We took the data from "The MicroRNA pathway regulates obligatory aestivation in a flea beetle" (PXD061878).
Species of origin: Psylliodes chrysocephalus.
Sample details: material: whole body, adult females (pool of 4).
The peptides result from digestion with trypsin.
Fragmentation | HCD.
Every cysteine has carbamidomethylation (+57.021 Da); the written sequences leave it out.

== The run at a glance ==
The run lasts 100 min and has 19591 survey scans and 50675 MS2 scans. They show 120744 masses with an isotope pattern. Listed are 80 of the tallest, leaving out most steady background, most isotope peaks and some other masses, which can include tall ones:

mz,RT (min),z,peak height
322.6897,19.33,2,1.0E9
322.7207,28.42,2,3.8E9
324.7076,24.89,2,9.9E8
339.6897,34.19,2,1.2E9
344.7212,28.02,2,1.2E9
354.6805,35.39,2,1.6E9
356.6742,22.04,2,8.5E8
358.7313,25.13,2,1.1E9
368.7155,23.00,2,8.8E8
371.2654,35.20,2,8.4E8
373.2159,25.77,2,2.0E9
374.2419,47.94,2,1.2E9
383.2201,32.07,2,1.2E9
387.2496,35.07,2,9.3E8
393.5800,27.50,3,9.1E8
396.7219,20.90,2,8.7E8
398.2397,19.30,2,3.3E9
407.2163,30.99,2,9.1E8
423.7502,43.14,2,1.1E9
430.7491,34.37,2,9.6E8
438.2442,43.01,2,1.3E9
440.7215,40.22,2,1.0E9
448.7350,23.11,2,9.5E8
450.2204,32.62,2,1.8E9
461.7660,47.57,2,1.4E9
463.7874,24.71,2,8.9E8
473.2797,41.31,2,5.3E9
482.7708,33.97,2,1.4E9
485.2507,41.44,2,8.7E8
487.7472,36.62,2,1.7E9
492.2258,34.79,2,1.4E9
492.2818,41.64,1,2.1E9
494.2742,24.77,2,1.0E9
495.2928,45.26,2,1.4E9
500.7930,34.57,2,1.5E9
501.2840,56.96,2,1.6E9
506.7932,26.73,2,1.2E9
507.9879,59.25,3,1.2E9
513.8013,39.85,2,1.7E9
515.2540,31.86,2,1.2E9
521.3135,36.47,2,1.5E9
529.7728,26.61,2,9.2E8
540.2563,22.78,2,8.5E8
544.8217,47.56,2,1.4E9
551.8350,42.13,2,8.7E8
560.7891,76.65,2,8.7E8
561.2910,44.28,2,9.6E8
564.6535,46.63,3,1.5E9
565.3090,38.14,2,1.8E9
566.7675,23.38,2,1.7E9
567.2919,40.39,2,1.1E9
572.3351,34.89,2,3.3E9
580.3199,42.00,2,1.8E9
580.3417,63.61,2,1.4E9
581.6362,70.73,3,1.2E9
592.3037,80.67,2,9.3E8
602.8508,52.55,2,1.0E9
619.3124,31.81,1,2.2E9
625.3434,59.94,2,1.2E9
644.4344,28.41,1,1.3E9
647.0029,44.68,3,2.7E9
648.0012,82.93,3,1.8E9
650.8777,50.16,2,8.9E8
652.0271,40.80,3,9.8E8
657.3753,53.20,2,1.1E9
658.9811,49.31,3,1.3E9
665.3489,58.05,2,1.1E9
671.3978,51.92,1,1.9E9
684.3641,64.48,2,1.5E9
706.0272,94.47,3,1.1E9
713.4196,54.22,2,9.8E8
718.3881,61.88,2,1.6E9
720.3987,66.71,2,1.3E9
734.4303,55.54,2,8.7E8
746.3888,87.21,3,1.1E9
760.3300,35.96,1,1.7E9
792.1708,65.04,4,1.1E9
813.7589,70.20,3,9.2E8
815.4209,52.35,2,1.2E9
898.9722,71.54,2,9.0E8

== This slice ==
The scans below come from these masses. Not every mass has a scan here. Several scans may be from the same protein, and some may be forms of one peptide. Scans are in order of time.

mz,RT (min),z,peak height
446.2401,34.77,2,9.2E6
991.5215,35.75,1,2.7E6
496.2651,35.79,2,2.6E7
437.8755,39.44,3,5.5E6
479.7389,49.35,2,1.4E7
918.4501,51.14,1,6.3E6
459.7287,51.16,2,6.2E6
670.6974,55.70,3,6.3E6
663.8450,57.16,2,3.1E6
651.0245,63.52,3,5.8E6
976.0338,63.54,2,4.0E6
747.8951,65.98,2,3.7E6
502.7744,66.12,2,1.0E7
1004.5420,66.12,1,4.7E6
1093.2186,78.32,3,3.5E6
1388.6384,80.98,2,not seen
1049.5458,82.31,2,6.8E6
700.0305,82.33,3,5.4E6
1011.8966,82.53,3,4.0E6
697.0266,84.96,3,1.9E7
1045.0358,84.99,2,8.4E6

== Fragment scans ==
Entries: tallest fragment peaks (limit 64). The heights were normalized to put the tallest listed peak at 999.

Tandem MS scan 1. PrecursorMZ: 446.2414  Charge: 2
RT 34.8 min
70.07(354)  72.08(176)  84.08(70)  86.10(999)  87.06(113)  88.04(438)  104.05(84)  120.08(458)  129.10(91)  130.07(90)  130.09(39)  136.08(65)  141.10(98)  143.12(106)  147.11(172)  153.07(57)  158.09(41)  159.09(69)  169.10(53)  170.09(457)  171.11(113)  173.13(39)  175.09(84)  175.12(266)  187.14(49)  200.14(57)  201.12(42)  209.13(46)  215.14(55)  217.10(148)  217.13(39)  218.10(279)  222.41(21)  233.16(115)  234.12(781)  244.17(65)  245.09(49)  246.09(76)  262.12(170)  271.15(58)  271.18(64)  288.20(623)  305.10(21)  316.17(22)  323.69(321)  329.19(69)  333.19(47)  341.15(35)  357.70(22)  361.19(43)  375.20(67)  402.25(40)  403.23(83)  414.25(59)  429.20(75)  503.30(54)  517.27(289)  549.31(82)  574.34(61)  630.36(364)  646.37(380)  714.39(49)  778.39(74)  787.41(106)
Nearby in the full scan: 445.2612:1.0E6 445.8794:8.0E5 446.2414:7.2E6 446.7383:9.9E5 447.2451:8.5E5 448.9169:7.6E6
Peak labels: y_1 +R (175.12); y_2 +I (288.20); y_3 +D (403.23); y_4 +N (517.27); y_5 +L (630.36); b_2 +NF (262.12); b_3 +L (375.20); y_1-NH3 (158.09); y_2-NH3 (271.18); b_2-NH3 (245.09); a_1 (87.06); a_2 (234.12); imm(L/I) (86.10); imm(D) (88.04); imm(F) (120.08)
Candidates:
- NFLNDIR 90%
Protein: Phosphotransferase (PSYICH_LOCUS6311, A0A9P0GD33)

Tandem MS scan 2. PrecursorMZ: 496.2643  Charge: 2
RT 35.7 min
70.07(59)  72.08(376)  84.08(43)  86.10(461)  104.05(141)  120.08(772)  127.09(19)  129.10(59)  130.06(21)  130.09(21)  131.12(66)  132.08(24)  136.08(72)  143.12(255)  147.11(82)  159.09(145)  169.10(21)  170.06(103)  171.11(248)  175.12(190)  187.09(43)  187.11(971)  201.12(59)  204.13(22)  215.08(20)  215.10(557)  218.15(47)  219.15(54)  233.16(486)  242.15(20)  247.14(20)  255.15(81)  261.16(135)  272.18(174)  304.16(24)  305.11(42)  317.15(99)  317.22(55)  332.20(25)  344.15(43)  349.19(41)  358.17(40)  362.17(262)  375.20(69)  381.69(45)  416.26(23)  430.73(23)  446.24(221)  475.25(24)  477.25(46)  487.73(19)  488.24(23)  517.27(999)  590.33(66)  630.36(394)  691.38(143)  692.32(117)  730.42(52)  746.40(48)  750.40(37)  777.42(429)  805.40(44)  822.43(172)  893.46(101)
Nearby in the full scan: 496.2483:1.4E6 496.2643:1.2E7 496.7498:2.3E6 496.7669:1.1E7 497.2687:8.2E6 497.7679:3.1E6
Peak labels: y_1 +R (175.12); y_2 +E (304.16); y_3 +A (375.20); y_4 +A (446.24); y_5 +A (517.27); y_6 +I (630.36); y_7 +F (777.42); b_2 +DV (215.10); b_3 +F (362.17); b_4 +I (475.25); y_3-NH3 (358.17); a_2 (187.11); int. VF-CO (219.15); int. FI-CO (233.16); int. VF (247.14); int. FI (261.16); int. FIA (332.20); imm(V) (72.08); imm(L/I) (86.10); imm(F) (120.08)
Candidates:
- DVFIAAAER 99%
Protein: Proteasome subunit beta type (PSYICH_LOCUS8368, A0A9P0GCL9)

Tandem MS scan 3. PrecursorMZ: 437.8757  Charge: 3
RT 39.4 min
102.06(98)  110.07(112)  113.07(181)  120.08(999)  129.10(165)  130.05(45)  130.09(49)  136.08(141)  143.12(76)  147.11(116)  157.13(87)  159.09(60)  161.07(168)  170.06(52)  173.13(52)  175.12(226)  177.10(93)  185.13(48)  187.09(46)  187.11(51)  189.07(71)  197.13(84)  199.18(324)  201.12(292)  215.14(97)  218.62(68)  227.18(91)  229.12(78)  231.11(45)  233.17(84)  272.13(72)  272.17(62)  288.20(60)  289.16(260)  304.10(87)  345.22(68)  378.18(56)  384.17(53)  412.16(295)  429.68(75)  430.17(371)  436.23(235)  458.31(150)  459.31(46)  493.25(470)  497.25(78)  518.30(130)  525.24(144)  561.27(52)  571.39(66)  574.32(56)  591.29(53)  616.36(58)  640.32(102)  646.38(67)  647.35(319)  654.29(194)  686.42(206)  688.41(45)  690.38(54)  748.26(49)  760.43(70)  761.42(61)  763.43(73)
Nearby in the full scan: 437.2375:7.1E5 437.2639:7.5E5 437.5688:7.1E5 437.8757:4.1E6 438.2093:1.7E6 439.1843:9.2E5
Peak labels: y_1 +R (175.12); y_2 +N (289.16); y_3 +F (436.23); y_3^2 (218.62); y_4 +G (493.25); y_5 +F (640.32); b_3 +EYH (430.17); b_4^2 +I (272.13); b_3-H2O (412.16); b_4-H2O (525.24); b_5-H2O (654.29); a_1 (102.06); imm(H) (110.07); imm(F) (120.08); imm(Y) (136.08)
Candidates:
- EYHIEFGFNR 99%
Protein: RNA helicase (PSYICH_LOCUS8010, A0A9P0CRX5)

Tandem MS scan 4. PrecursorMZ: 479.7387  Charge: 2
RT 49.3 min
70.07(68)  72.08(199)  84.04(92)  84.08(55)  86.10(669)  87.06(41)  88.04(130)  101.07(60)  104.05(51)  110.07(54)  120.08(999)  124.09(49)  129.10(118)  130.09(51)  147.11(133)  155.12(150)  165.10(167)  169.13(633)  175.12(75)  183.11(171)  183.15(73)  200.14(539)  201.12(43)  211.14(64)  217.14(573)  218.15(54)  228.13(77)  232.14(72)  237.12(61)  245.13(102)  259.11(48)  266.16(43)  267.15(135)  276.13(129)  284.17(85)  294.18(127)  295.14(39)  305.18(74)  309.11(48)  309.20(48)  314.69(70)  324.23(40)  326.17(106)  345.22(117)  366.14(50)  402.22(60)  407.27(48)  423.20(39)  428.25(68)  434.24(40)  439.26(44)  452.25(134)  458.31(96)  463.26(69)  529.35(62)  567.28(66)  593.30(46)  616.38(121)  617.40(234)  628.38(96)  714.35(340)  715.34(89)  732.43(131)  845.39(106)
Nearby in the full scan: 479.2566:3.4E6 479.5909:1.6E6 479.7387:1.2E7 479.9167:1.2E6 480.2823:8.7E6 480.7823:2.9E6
Peak labels: y_1 +K (147.11); y_2 +A (218.15); y_3 +S (305.18); y_4 +F (452.25); y_5 +D (567.28); y_6 +F (714.35); y_7 +M (845.39); b_2 +LM (245.13); y_1-H2O (129.10); y_1-NH3 (130.09); y_2-H2O (200.14); y_2-NH3 (201.12); y_4-H2O (434.24); a_2 (217.14); imm(K-NH3) (84.08); imm(L/I) (86.10); imm(D) (88.04); imm(M) (104.05); imm(F) (120.08)
Candidates:
- LMFDFSAK 99%
Protein: NADP-dependent oxidoreductase domain-containing protein (PSYICH_LOCUS2360, A0A9P0CJN7)

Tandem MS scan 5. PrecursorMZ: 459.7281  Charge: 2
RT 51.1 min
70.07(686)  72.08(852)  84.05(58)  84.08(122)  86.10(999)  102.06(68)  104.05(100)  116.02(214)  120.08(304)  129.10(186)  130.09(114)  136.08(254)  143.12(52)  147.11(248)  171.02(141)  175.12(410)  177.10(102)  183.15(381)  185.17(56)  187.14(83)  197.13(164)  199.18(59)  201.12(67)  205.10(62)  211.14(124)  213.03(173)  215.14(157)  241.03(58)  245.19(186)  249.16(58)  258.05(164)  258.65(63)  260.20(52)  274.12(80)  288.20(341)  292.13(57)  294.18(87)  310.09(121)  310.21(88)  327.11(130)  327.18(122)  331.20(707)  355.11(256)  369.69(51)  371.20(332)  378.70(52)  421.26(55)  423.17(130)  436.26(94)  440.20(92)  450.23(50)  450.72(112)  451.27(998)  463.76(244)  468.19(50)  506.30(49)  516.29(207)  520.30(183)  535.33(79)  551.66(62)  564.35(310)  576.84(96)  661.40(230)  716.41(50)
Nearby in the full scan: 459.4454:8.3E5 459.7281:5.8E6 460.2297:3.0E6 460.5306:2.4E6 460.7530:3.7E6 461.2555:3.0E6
Peak labels: y_1 +R (175.12); y_2 +L (288.20); y_3 +Y (451.27); y_4 +I (564.35); y_5 +P (661.40); y_5^2 (331.20); b_2 +CN[Ammonia-loss] (258.05); b_3 +P (355.11); b_4 +I (468.19); y_6-NH3^2 (371.20); b_2-NH3 (241.03); a_3 (327.11); a_4 (440.20); precursor-H2O^2 (450.72); int. PI-CO (183.15); int. PI (211.14); imm(P) (70.07); imm(L/I) (86.10); imm(Y) (136.08)
Candidates:
- CN[Ammonia-loss]PIYLR 90%
Protein: Phosphotransferase (PSYICH_LOCUS6311, A0A9P0GD33)

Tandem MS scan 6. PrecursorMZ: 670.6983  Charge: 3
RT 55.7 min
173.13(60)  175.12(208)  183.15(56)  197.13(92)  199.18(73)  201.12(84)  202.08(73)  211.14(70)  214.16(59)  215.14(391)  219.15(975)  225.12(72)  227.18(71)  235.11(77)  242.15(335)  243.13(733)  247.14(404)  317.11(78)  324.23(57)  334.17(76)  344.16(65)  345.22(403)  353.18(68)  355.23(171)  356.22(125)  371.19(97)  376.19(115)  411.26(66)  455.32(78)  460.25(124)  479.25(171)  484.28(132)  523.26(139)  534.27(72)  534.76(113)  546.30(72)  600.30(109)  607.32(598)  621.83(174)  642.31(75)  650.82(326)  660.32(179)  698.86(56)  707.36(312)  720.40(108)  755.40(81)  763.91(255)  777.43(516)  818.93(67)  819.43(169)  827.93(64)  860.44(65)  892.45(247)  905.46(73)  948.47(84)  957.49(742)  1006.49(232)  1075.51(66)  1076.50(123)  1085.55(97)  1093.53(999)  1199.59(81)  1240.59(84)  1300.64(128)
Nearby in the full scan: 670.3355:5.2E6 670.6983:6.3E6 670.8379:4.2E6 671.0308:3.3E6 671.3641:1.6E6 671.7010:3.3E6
Peak labels: y_1 +R (175.12); y_3 +SN (376.19); y_4 +F (523.26); y_5 +H (660.32); y_7 +SL (860.44); y_8 +P (957.49); y_8^2 (479.25); y_9 +Q (1085.55); y_10 +N (1199.59); y_10^2 (600.30); y_11 +T (1300.64); y_11^2 (650.82); y_12^2 +L (707.36); y_13^2 +L (763.91); y_14^2 +Q (827.93); b_2 +IE (243.13); b_3 +I (356.22); b_4 +Q (484.28); y_5-H2O (642.31); y_6-H2O (755.40); y_9-H2O^2 (534.27); y_9-NH3^2 (534.76); y_14-H2O^2 (818.93); y_14-NH3^2 (819.43); b_2-H2O (225.12); a_2 (215.14); int. SL-CO (173.13); int. LL-CO (199.18); int. SL (201.12); int. SN (202.08); int. IQ-CO (214.16); int. LL (227.18); int. FS (235.11); int. IQ (242.15); int. TNQ (344.16); int. EIQ-H2O (353.18); int. IQL (355.23); int. EIQ (371.19)
Candidates:
- IEIQLLTNQPSLHFSNR 99%
Protein: RNA helicase (PSYICH_LOCUS8010, A0A9P0CRX5)

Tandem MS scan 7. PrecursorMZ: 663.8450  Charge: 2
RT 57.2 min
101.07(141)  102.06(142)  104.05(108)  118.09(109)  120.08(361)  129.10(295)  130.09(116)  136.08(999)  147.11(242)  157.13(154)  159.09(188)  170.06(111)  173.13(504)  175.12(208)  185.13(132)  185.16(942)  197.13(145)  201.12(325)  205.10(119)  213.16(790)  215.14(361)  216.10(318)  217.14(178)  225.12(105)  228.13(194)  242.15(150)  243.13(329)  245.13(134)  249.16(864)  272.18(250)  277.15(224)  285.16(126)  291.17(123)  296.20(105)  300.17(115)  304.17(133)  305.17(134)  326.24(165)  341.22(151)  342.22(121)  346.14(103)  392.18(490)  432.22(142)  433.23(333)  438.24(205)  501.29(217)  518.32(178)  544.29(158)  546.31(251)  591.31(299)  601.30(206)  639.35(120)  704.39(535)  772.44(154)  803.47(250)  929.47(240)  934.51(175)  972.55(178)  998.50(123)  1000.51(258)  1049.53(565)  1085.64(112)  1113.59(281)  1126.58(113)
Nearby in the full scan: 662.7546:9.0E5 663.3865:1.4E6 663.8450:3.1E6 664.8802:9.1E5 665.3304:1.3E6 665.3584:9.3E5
Peak labels: y_1 +R (175.12); y_5 (591.31); y_6 +I (704.39); y_7 +V (803.47); y_8 +M (934.51); y_9 +D (1049.53); b_2 +YL (277.15); b_3 +D (392.18); a_2 (249.16); imm(E) (102.06); imm(M) (104.05); imm(Y) (136.08)
Candidates:
- YLDMVISESLR as its M+1 isotope 90%
Protein: Cytochrome P450 (PSYICH_LOCUS13321, A0A9P0DC31)

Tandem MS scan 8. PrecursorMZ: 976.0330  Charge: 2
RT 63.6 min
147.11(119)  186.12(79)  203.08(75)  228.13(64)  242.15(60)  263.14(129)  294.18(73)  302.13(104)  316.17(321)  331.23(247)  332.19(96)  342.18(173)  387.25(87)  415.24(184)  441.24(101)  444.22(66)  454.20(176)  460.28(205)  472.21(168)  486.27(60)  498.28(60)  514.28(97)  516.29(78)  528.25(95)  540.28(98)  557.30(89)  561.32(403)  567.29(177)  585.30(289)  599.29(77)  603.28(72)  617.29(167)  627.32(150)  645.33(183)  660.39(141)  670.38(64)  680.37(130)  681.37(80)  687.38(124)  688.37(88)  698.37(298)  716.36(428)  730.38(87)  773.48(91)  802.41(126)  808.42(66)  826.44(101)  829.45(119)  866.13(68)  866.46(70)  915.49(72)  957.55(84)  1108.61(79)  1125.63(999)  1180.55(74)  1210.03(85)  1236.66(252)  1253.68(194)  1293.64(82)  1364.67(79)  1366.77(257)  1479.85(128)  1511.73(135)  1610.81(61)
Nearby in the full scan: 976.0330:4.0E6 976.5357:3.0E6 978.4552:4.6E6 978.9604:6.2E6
Peak labels: y_1 +K (147.11); y_3 +GQ (332.19); y_6 +NQI (687.38); y_7 +D (802.41); y_8 +L (915.49); y_10 +PL (1125.63); y_11 +Q (1253.68); y_12 +L (1366.77); y_13 +L (1479.85); b_7 (472.21); b_8 +L (585.30); b_10 +LQ (826.44); y_10-NH3 (1108.61); y_11-NH3 (1236.66); b_7-H2O (454.20); b_8-H2O (567.29); b_9-H2O (680.37); b_10-H2O (808.42); a_7 (444.22); a_8 (557.30); int. GAL (242.15)
Candidates:
- AGGSAGALLQPLLDNQIGQK 90%
Protein: Proteasome subunit beta type (PSYICH_LOCUS8368, A0A9P0GCL9)
Apparently also in the isolation window: NVQVFALDNTIEFQGEK (2+), giving b_3 (342.18); b_4 (441.24); y_10 (1180.55); y_11 (1293.64); y_12 (1364.67); y_13 (1511.73); y_14 (1610.81)

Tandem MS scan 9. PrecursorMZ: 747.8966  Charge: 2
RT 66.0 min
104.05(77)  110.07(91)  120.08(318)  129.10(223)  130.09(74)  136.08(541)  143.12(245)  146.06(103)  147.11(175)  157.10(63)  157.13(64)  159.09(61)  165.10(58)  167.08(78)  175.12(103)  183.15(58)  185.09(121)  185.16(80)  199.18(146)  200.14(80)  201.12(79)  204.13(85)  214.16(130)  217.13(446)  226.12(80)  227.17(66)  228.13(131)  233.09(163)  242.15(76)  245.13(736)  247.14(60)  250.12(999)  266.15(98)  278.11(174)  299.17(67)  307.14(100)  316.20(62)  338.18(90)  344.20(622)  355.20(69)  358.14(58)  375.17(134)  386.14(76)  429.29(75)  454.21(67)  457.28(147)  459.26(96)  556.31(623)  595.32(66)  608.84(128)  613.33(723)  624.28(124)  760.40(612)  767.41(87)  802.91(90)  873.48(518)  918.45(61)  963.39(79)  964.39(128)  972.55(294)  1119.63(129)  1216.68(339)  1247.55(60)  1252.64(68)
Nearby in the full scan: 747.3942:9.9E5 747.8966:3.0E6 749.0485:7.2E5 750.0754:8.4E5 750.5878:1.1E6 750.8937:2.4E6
Peak labels: y_1 +K (147.11); y_2 +G (204.13); y_5 +PGT (459.26); y_6 +P (556.31); y_7 +G (613.33); y_8 +F (760.40); y_9 +I (873.48); y_10 +V (972.55); y_11 +F (1119.63); y_12 +P (1216.68); y_12^2 (608.84); b_2 +NY (278.11); b_3 +P (375.17); y_1-H2O (129.10); y_1-NH3 (130.09); y_4-H2O (344.20); y_7-H2O (595.32); b_3-NH3 (358.14); a_2 (250.12); int. PF-CO (217.13); int. PF (245.13); int. FV (247.14); int. PFVI (457.28); imm(F) (120.08); imm(Y) (136.08)
Candidates:
- NYPFVIFGPPGTGK as its M+1 isotope 99%
Protein: RNA helicase (PSYICH_LOCUS8010, A0A9P0CRX5)

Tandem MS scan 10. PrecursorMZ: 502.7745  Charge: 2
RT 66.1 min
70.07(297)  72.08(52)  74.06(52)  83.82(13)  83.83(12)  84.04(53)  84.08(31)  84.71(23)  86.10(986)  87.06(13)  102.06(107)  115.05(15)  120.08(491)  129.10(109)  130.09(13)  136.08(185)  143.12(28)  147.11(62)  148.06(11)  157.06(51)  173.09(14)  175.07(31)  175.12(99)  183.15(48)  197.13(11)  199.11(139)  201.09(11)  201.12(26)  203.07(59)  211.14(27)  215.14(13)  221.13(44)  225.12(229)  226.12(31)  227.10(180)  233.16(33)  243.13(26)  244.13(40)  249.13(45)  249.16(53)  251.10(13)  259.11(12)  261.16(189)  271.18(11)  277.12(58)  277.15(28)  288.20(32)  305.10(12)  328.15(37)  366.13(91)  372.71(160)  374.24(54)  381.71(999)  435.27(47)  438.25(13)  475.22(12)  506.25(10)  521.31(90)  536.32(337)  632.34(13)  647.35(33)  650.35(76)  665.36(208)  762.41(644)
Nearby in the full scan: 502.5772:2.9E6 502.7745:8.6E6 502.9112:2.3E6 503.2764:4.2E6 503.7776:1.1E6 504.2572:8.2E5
Peak labels: y_1 +R (175.12); y_2 +I (288.20); y_3 +F (435.27); y_4 +T (536.32); y_5 +E (665.36); y_6 +P (762.41); y_6^2 (381.71); y_7^2 +L (438.25); b_2 +[Acetyl]-SL (243.13); y_2-NH3 (271.18); y_5-H2O (647.35); y_6-H2O^2 (372.71); b_2-H2O (225.12); a_1 (102.06); a_2 (215.14); int. LP-CO (183.15); int. PE-CO (199.11); int. LP (211.14); int. PE (227.10); int. PET (328.15); int. PETF (475.22); imm(P) (70.07); imm(T) (74.06); imm(E-H2O) (84.04); imm(L/I) (86.10); imm(F) (120.08)
Candidates:
- [Acetyl]-SLPETFIR 99%
Protein: NADP-dependent oxidoreductase domain-containing protein (PSYICH_LOCUS2360, A0A9P0CJN7)

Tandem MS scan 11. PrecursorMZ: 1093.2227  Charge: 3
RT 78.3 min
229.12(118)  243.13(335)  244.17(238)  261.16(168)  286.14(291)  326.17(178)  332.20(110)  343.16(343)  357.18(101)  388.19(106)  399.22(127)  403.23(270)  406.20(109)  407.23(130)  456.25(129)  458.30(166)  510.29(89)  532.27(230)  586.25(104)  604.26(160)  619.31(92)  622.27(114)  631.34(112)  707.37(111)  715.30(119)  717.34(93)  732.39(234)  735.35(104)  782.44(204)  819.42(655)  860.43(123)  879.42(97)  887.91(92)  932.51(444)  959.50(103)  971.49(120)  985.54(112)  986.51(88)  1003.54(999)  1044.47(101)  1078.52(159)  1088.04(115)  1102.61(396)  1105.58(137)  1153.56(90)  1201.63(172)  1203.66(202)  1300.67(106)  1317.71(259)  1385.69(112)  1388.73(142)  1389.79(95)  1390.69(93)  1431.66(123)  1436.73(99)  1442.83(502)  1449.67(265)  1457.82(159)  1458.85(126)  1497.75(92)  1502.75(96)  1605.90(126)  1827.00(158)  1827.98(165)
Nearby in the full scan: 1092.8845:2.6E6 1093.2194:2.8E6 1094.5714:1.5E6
Peak labels: y_7 (782.44); y_9 +WH (1105.58); y_13 (1502.75); b_2 +DI (229.12); b_3 +G (286.14); b_4 +I (399.22)
Candidates:
- DIGIVNASANGMGLLSNFGPQDWHPAPQEIK as its M+1 isotope 35%
- DIGIVNASAN[Deamidated]GMGLLSNFGPQDWHPAPQEIK 15%
- something else 50%
A deamidated peptide is hard to tell from a heavier isotope of the unmodified one.
Protein: NADP-dependent oxidoreductase domain-containing protein (PSYICH_LOCUS2360, A0A9P0CJN7), if the peptide is right

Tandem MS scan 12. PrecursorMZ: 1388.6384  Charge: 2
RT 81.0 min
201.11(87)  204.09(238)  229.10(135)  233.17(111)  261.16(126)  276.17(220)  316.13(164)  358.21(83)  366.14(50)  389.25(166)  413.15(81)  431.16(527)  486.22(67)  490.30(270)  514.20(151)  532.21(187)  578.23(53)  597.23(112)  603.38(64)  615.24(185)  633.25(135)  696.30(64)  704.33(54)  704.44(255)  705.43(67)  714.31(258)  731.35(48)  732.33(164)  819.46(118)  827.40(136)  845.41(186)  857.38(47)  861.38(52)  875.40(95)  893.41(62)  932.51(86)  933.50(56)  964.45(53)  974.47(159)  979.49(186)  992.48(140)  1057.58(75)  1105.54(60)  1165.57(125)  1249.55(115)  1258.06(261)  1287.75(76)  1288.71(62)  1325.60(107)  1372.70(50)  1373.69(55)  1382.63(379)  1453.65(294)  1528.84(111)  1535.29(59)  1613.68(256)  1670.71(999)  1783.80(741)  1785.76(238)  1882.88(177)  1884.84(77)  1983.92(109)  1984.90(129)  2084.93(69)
Peak labels: y_2 +TR (276.17); y_3 +L (389.25); y_4 +T (490.30); y_5 +L (603.38); y_6 +T (704.44); y_7 +D (819.46); y_8 +C (979.49); y_9 +W (1165.57); y_10 +C (1325.60); y_11 +G (1382.63); y_12 +A (1453.65); y_13 +C (1613.68); y_14 +G (1670.71); y_15 +L (1783.80); y_16 +V (1882.88); y_17 +T (1983.92); y_18 +T (2084.93); y_22^2 (1258.06); b_2 +LF (261.16); b_3 +P (358.21); b_8 (893.41); b_9 +V (992.48); b_10 +L (1105.54); y_22-NH3^2 (1249.55); b_8-H2O (875.40); b_9-H2O (974.47); a_2 (233.17); int. PM-CO (201.11); int. PM (229.10); int. PMS (316.13); int. PMSD (431.16); int. PMSDT (532.21); int. PMSDTT (633.25)
Candidates:
- LFPMSDTTVLGCAGCWCDTLTLTR as its M+1 isotope 99%
Protein: Proteasome subunit beta type (PSYICH_LOCUS8368, A0A9P0GCL9)

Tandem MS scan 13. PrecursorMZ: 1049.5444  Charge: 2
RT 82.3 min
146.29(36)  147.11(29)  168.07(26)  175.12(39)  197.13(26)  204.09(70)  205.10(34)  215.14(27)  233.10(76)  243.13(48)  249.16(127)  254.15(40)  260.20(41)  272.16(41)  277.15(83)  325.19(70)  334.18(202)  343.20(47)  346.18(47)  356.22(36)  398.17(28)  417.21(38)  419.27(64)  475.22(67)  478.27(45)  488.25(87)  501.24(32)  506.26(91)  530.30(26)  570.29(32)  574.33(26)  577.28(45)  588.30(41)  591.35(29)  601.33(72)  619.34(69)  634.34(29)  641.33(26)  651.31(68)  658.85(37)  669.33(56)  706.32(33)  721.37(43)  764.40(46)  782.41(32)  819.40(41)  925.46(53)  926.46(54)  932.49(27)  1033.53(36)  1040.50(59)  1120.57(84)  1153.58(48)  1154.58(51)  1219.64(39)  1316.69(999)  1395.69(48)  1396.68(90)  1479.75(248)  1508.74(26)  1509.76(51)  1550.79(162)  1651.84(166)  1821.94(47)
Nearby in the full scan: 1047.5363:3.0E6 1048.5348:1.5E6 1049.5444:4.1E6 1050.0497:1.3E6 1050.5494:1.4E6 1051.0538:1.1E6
Peak labels: y_1 +R (175.12); y_4 +CIE (577.28); y_5 +E (706.32); y_6 +L (819.40); y_7 +L (932.49); y_8 +T (1033.53); y_9 +S (1120.57); y_10 +V (1219.64); y_11 +P (1316.69); y_11^2 (658.85); y_12 +Y (1479.75); y_13 +A (1550.79); y_14 +T (1651.84); y_16 +GL (1821.94); b_2 +YI (277.15); b_3 +G (334.18); b_6 +LTA (619.34); b_7 +Y (782.41); b_5-H2O (530.30); b_6-H2O (601.33); b_7-H2O (764.40); a_2 (249.16); a_6 (591.35); int. PV (197.13); int. LT (215.14); int. LE (243.13); int. GLT-H2O (254.15); int. GLT (272.16); int. GLTA (343.20)
Candidates:
- YIGLTAYPVSTLLECIER 99%
Protein: NADP-dependent oxidoreductase domain-containing protein (PSYICH_LOCUS2360, A0A9P0CJN7)
Apparently also in the isolation window: TMLELLNQLDGFSSTADIK (2+), giving y_1 (147.11); b_2 (233.10); y_2 (260.20); b_3 (346.18); b_4 (475.22); b_5 (588.30); y_6 (634.34); y_7 (721.37); y_9 (925.46)

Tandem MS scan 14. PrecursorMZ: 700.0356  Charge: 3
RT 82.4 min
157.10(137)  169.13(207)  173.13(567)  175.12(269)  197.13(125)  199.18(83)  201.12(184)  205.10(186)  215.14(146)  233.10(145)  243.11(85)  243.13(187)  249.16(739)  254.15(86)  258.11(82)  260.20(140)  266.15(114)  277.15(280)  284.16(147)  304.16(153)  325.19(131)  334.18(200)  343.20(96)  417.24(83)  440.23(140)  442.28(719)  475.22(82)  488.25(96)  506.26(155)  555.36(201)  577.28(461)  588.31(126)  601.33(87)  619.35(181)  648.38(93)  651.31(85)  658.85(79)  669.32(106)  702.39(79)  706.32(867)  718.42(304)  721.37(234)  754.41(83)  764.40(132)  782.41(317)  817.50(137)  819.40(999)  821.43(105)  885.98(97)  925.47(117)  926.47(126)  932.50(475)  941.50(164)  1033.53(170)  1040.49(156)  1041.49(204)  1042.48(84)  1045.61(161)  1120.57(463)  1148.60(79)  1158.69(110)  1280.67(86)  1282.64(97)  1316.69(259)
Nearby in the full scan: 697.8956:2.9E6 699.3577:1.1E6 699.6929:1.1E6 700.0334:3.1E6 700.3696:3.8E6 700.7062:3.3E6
Same neutral mass as scan 13, at another charge and at about the same time. Recurring here: that scan's y_1, y_4, y_5, y_6, y_8, y_9, y_11 and y_11^2.
Peak labels: y_1 +R (175.12); y_2 +E (304.16); y_3 +I (417.24); y_4 +C (577.28); y_5 +E (706.32); y_6 +L (819.40); y_8 +TL (1033.53); y_9 +S (1120.57); y_11 +PV (1316.69); y_11^2 (658.85); b_2 +YI (277.15); b_3 +G (334.18); b_6 +LTA (619.35); b_7 +Y (782.41); b_6-H2O (601.33); b_7-H2O (764.40); b_11-H2O (1148.60); a_2 (249.16); a_7 (754.41); int. PV-CO (169.13); int. PV (197.13); int. LT (215.14); int. LE (243.13); int. PVS-H2O (266.15); int. PVS (284.16); int. GLTA (343.20)
Candidates:
- YIGLTAYPVSTLLECIER 99%
Protein: NADP-dependent oxidoreductase domain-containing protein (PSYICH_LOCUS2360, A0A9P0CJN7)
Apparently also in the isolation window: TMLELLNQLDGFSSTADIK (3+), giving b_2 (233.10); y_2 (260.20); b_4 (475.22); b_5 (588.31); y_7 (721.37); y_10 (1040.49)

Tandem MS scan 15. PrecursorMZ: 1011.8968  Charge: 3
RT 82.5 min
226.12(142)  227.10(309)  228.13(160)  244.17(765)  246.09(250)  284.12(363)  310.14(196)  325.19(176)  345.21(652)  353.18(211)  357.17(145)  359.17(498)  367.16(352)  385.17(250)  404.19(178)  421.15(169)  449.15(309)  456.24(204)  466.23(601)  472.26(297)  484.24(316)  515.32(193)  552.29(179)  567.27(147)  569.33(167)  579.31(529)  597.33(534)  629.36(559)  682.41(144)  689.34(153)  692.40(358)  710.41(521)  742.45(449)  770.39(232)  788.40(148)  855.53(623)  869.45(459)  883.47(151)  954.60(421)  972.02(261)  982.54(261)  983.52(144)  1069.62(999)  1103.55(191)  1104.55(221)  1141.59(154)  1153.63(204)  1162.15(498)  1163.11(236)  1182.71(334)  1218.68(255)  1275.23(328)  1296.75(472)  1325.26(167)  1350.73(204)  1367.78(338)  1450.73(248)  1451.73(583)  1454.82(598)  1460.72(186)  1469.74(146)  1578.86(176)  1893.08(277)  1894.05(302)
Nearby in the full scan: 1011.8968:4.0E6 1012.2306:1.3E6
Peak labels: y_2 +PK (244.17); y_3 +T (345.21); y_5 +GL (515.32); y_6 +N (629.36); y_7 +I (742.45); y_8 +L (855.53); y_9 +V (954.60); y_10 +D (1069.62); y_11 +L (1182.71); y_12 +N (1296.75); y_13 +A (1367.78); y_14 +S (1454.82); y_18 (1893.08); y_22^2 (1162.15); y_23^2 +I (1218.68); y_24^2 +L (1275.23); b_3 +GPE (284.12); b_4 +T (385.17); b_5 +V (484.24); b_6 +L (597.33); b_7 +I (710.41); b_15 (1578.86); b_19^2 (982.54); y_22-NH3^2 (1153.63); b_4-H2O (367.16); b_5-H2O (466.23); b_6-H2O (579.31); b_7-H2O (692.40); a_4 (357.17); a_5 (456.24); a_6 (569.33); int. PE (227.10); int. NL (228.13); int. MN (246.09)
Candidates:
- GPETVLIGMNKPELVSANLDVLINGLTPK as its M+1 isotope 99%
Protein: NADP-dependent oxidoreductase domain-containing protein (PSYICH_LOCUS2360, A0A9P0CJN7)

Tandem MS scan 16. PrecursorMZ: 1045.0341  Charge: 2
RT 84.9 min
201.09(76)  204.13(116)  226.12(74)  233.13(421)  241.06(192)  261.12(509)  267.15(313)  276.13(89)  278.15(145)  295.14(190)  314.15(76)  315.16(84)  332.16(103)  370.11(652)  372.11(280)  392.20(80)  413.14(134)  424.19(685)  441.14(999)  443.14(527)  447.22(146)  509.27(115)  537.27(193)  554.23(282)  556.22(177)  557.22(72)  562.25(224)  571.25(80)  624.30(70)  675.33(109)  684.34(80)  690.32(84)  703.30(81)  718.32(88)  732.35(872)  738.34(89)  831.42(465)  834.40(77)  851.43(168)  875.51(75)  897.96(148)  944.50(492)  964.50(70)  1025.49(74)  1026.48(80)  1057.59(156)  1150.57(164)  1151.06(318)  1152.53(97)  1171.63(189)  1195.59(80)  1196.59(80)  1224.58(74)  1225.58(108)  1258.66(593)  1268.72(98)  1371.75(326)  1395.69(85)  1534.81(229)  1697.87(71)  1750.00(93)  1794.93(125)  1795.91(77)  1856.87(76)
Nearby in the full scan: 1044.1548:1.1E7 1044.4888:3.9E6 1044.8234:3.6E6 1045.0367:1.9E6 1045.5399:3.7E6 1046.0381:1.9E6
Peak labels: y_2 +GK (204.13); y_4 +NE (447.22); y_5 +D (562.25); y_6 +L (675.33); y_7 +G (732.35); y_9 +LV (944.50); y_10 +I (1057.59); y_11 +N (1171.63); y_13 +IS (1371.75); y_14 +Y (1534.81); y_15 +Y (1697.87); y_16 +P (1794.93); y_16^2 (897.96); b_2 +FF (295.14); b_3 +P (392.20); b_5 +YY (718.32); b_6 +I (831.42); b_10 (1258.66); y_3-H2O (315.16); a_2 (267.15); a_5 (690.32); int. PYY (424.19); int. PYYI (537.27); int. FPYY (571.25); int. PYYIS (624.30); int. PYYISN (738.34)
Candidates:
- FFPYYISNILVGLDNEGK 99%
Protein: Proteasome subunit beta type (PSYICH_LOCUS8368, A0A9P0GCL9)

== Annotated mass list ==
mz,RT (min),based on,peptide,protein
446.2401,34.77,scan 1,NFLNDIR,Phosphotransferase (A0A9P0GD33)
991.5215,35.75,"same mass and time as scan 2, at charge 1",DVFIAAAER,Proteasome subunit beta type (A0A9P0GCL9)
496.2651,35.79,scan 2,DVFIAAAER,Proteasome subunit beta type (A0A9P0GCL9)
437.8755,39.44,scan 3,EYHIEFGFNR,RNA helicase (A0A9P0CRX5)
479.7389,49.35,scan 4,LMFDFSAK,NADP-dependent oxidoreductase domain-containing protein (A0A9P0CJN7)
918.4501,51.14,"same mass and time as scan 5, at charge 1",CN[Ammonia-loss]PIYLR,Phosphotransferase (A0A9P0GD33)
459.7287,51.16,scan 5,CN[Ammonia-loss]PIYLR,Phosphotransferase (A0A9P0GD33)
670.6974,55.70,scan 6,IEIQLLTNQPSLHFSNR,RNA helicase (A0A9P0CRX5)
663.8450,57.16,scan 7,YLDMVISESLR as its M+1 isotope,Cytochrome P450 (A0A9P0DC31)
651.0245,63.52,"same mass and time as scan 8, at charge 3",AGGSAGALLQPLLDNQIGQK,Proteasome subunit beta type (A0A9P0GCL9)
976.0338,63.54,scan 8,AGGSAGALLQPLLDNQIGQK,Proteasome subunit beta type (A0A9P0GCL9)
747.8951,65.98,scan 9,NYPFVIFGPPGTGK as its M+1 isotope,RNA helicase (A0A9P0CRX5)
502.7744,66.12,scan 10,[Acetyl]-SLPETFIR,NADP-dependent oxidoreductase domain-containing protein (A0A9P0CJN7)
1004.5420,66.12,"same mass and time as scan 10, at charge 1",[Acetyl]-SLPETFIR,NADP-dependent oxidoreductase domain-containing protein (A0A9P0CJN7)
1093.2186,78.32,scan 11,DIGIVNASANGMGLLSNFGPQDWHPAPQEIK as its M+1 isotope (only a guess),"NADP-dependent oxidoreductase domain-containing protein (A0A9P0CJN7), if the peptide is right"
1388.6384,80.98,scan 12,LFPMSDTTVLGCAGCWCDTLTLTR as its M+1 isotope,Proteasome subunit beta type (A0A9P0GCL9)
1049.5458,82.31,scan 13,YIGLTAYPVSTLLECIER,NADP-dependent oxidoreductase domain-containing protein (A0A9P0CJN7)
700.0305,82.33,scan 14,YIGLTAYPVSTLLECIER,NADP-dependent oxidoreductase domain-containing protein (A0A9P0CJN7)
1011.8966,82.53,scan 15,GPETVLIGMNKPELVSANLDVLINGLTPK as its M+1 isotope,NADP-dependent oxidoreductase domain-containing protein (A0A9P0CJN7)
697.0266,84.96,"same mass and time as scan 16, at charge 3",FFPYYISNILVGLDNEGK,Proteasome subunit beta type (A0A9P0GCL9)
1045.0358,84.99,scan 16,FFPYYISNILVGLDNEGK,Proteasome subunit beta type (A0A9P0GCL9)

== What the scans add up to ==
- Scans 1 and 5: 2 peptides of Phosphotransferase (PSYICH_LOCUS6311, A0A9P0GD33). These scans cover residues 20-26 and 54-60 of its 499 residues.
- Scans 2, 8, 12 and 16: 4 peptides of Proteasome subunit beta type (PSYICH_LOCUS8368, A0A9P0GCL9). These scans cover residues 64-87, 122-139, 158-177 and 198-206 of its 234 residues.
- Scans 3, 6 and 9: 3 peptides of RNA helicase (PSYICH_LOCUS8010, A0A9P0CRX5). These scans cover residues 445-454, 481-497 and 515-528 of its 950 residues.
- Scans 4, 10, 13, 14 and 15: 4 peptides of NADP-dependent oxidoreductase domain-containing protein (PSYICH_LOCUS2360, A0A9P0CJN7). These scans cover residues 2-9, 111-118, 172-189 and 281-309 of its 355 residues. Scan 11 may belong here too.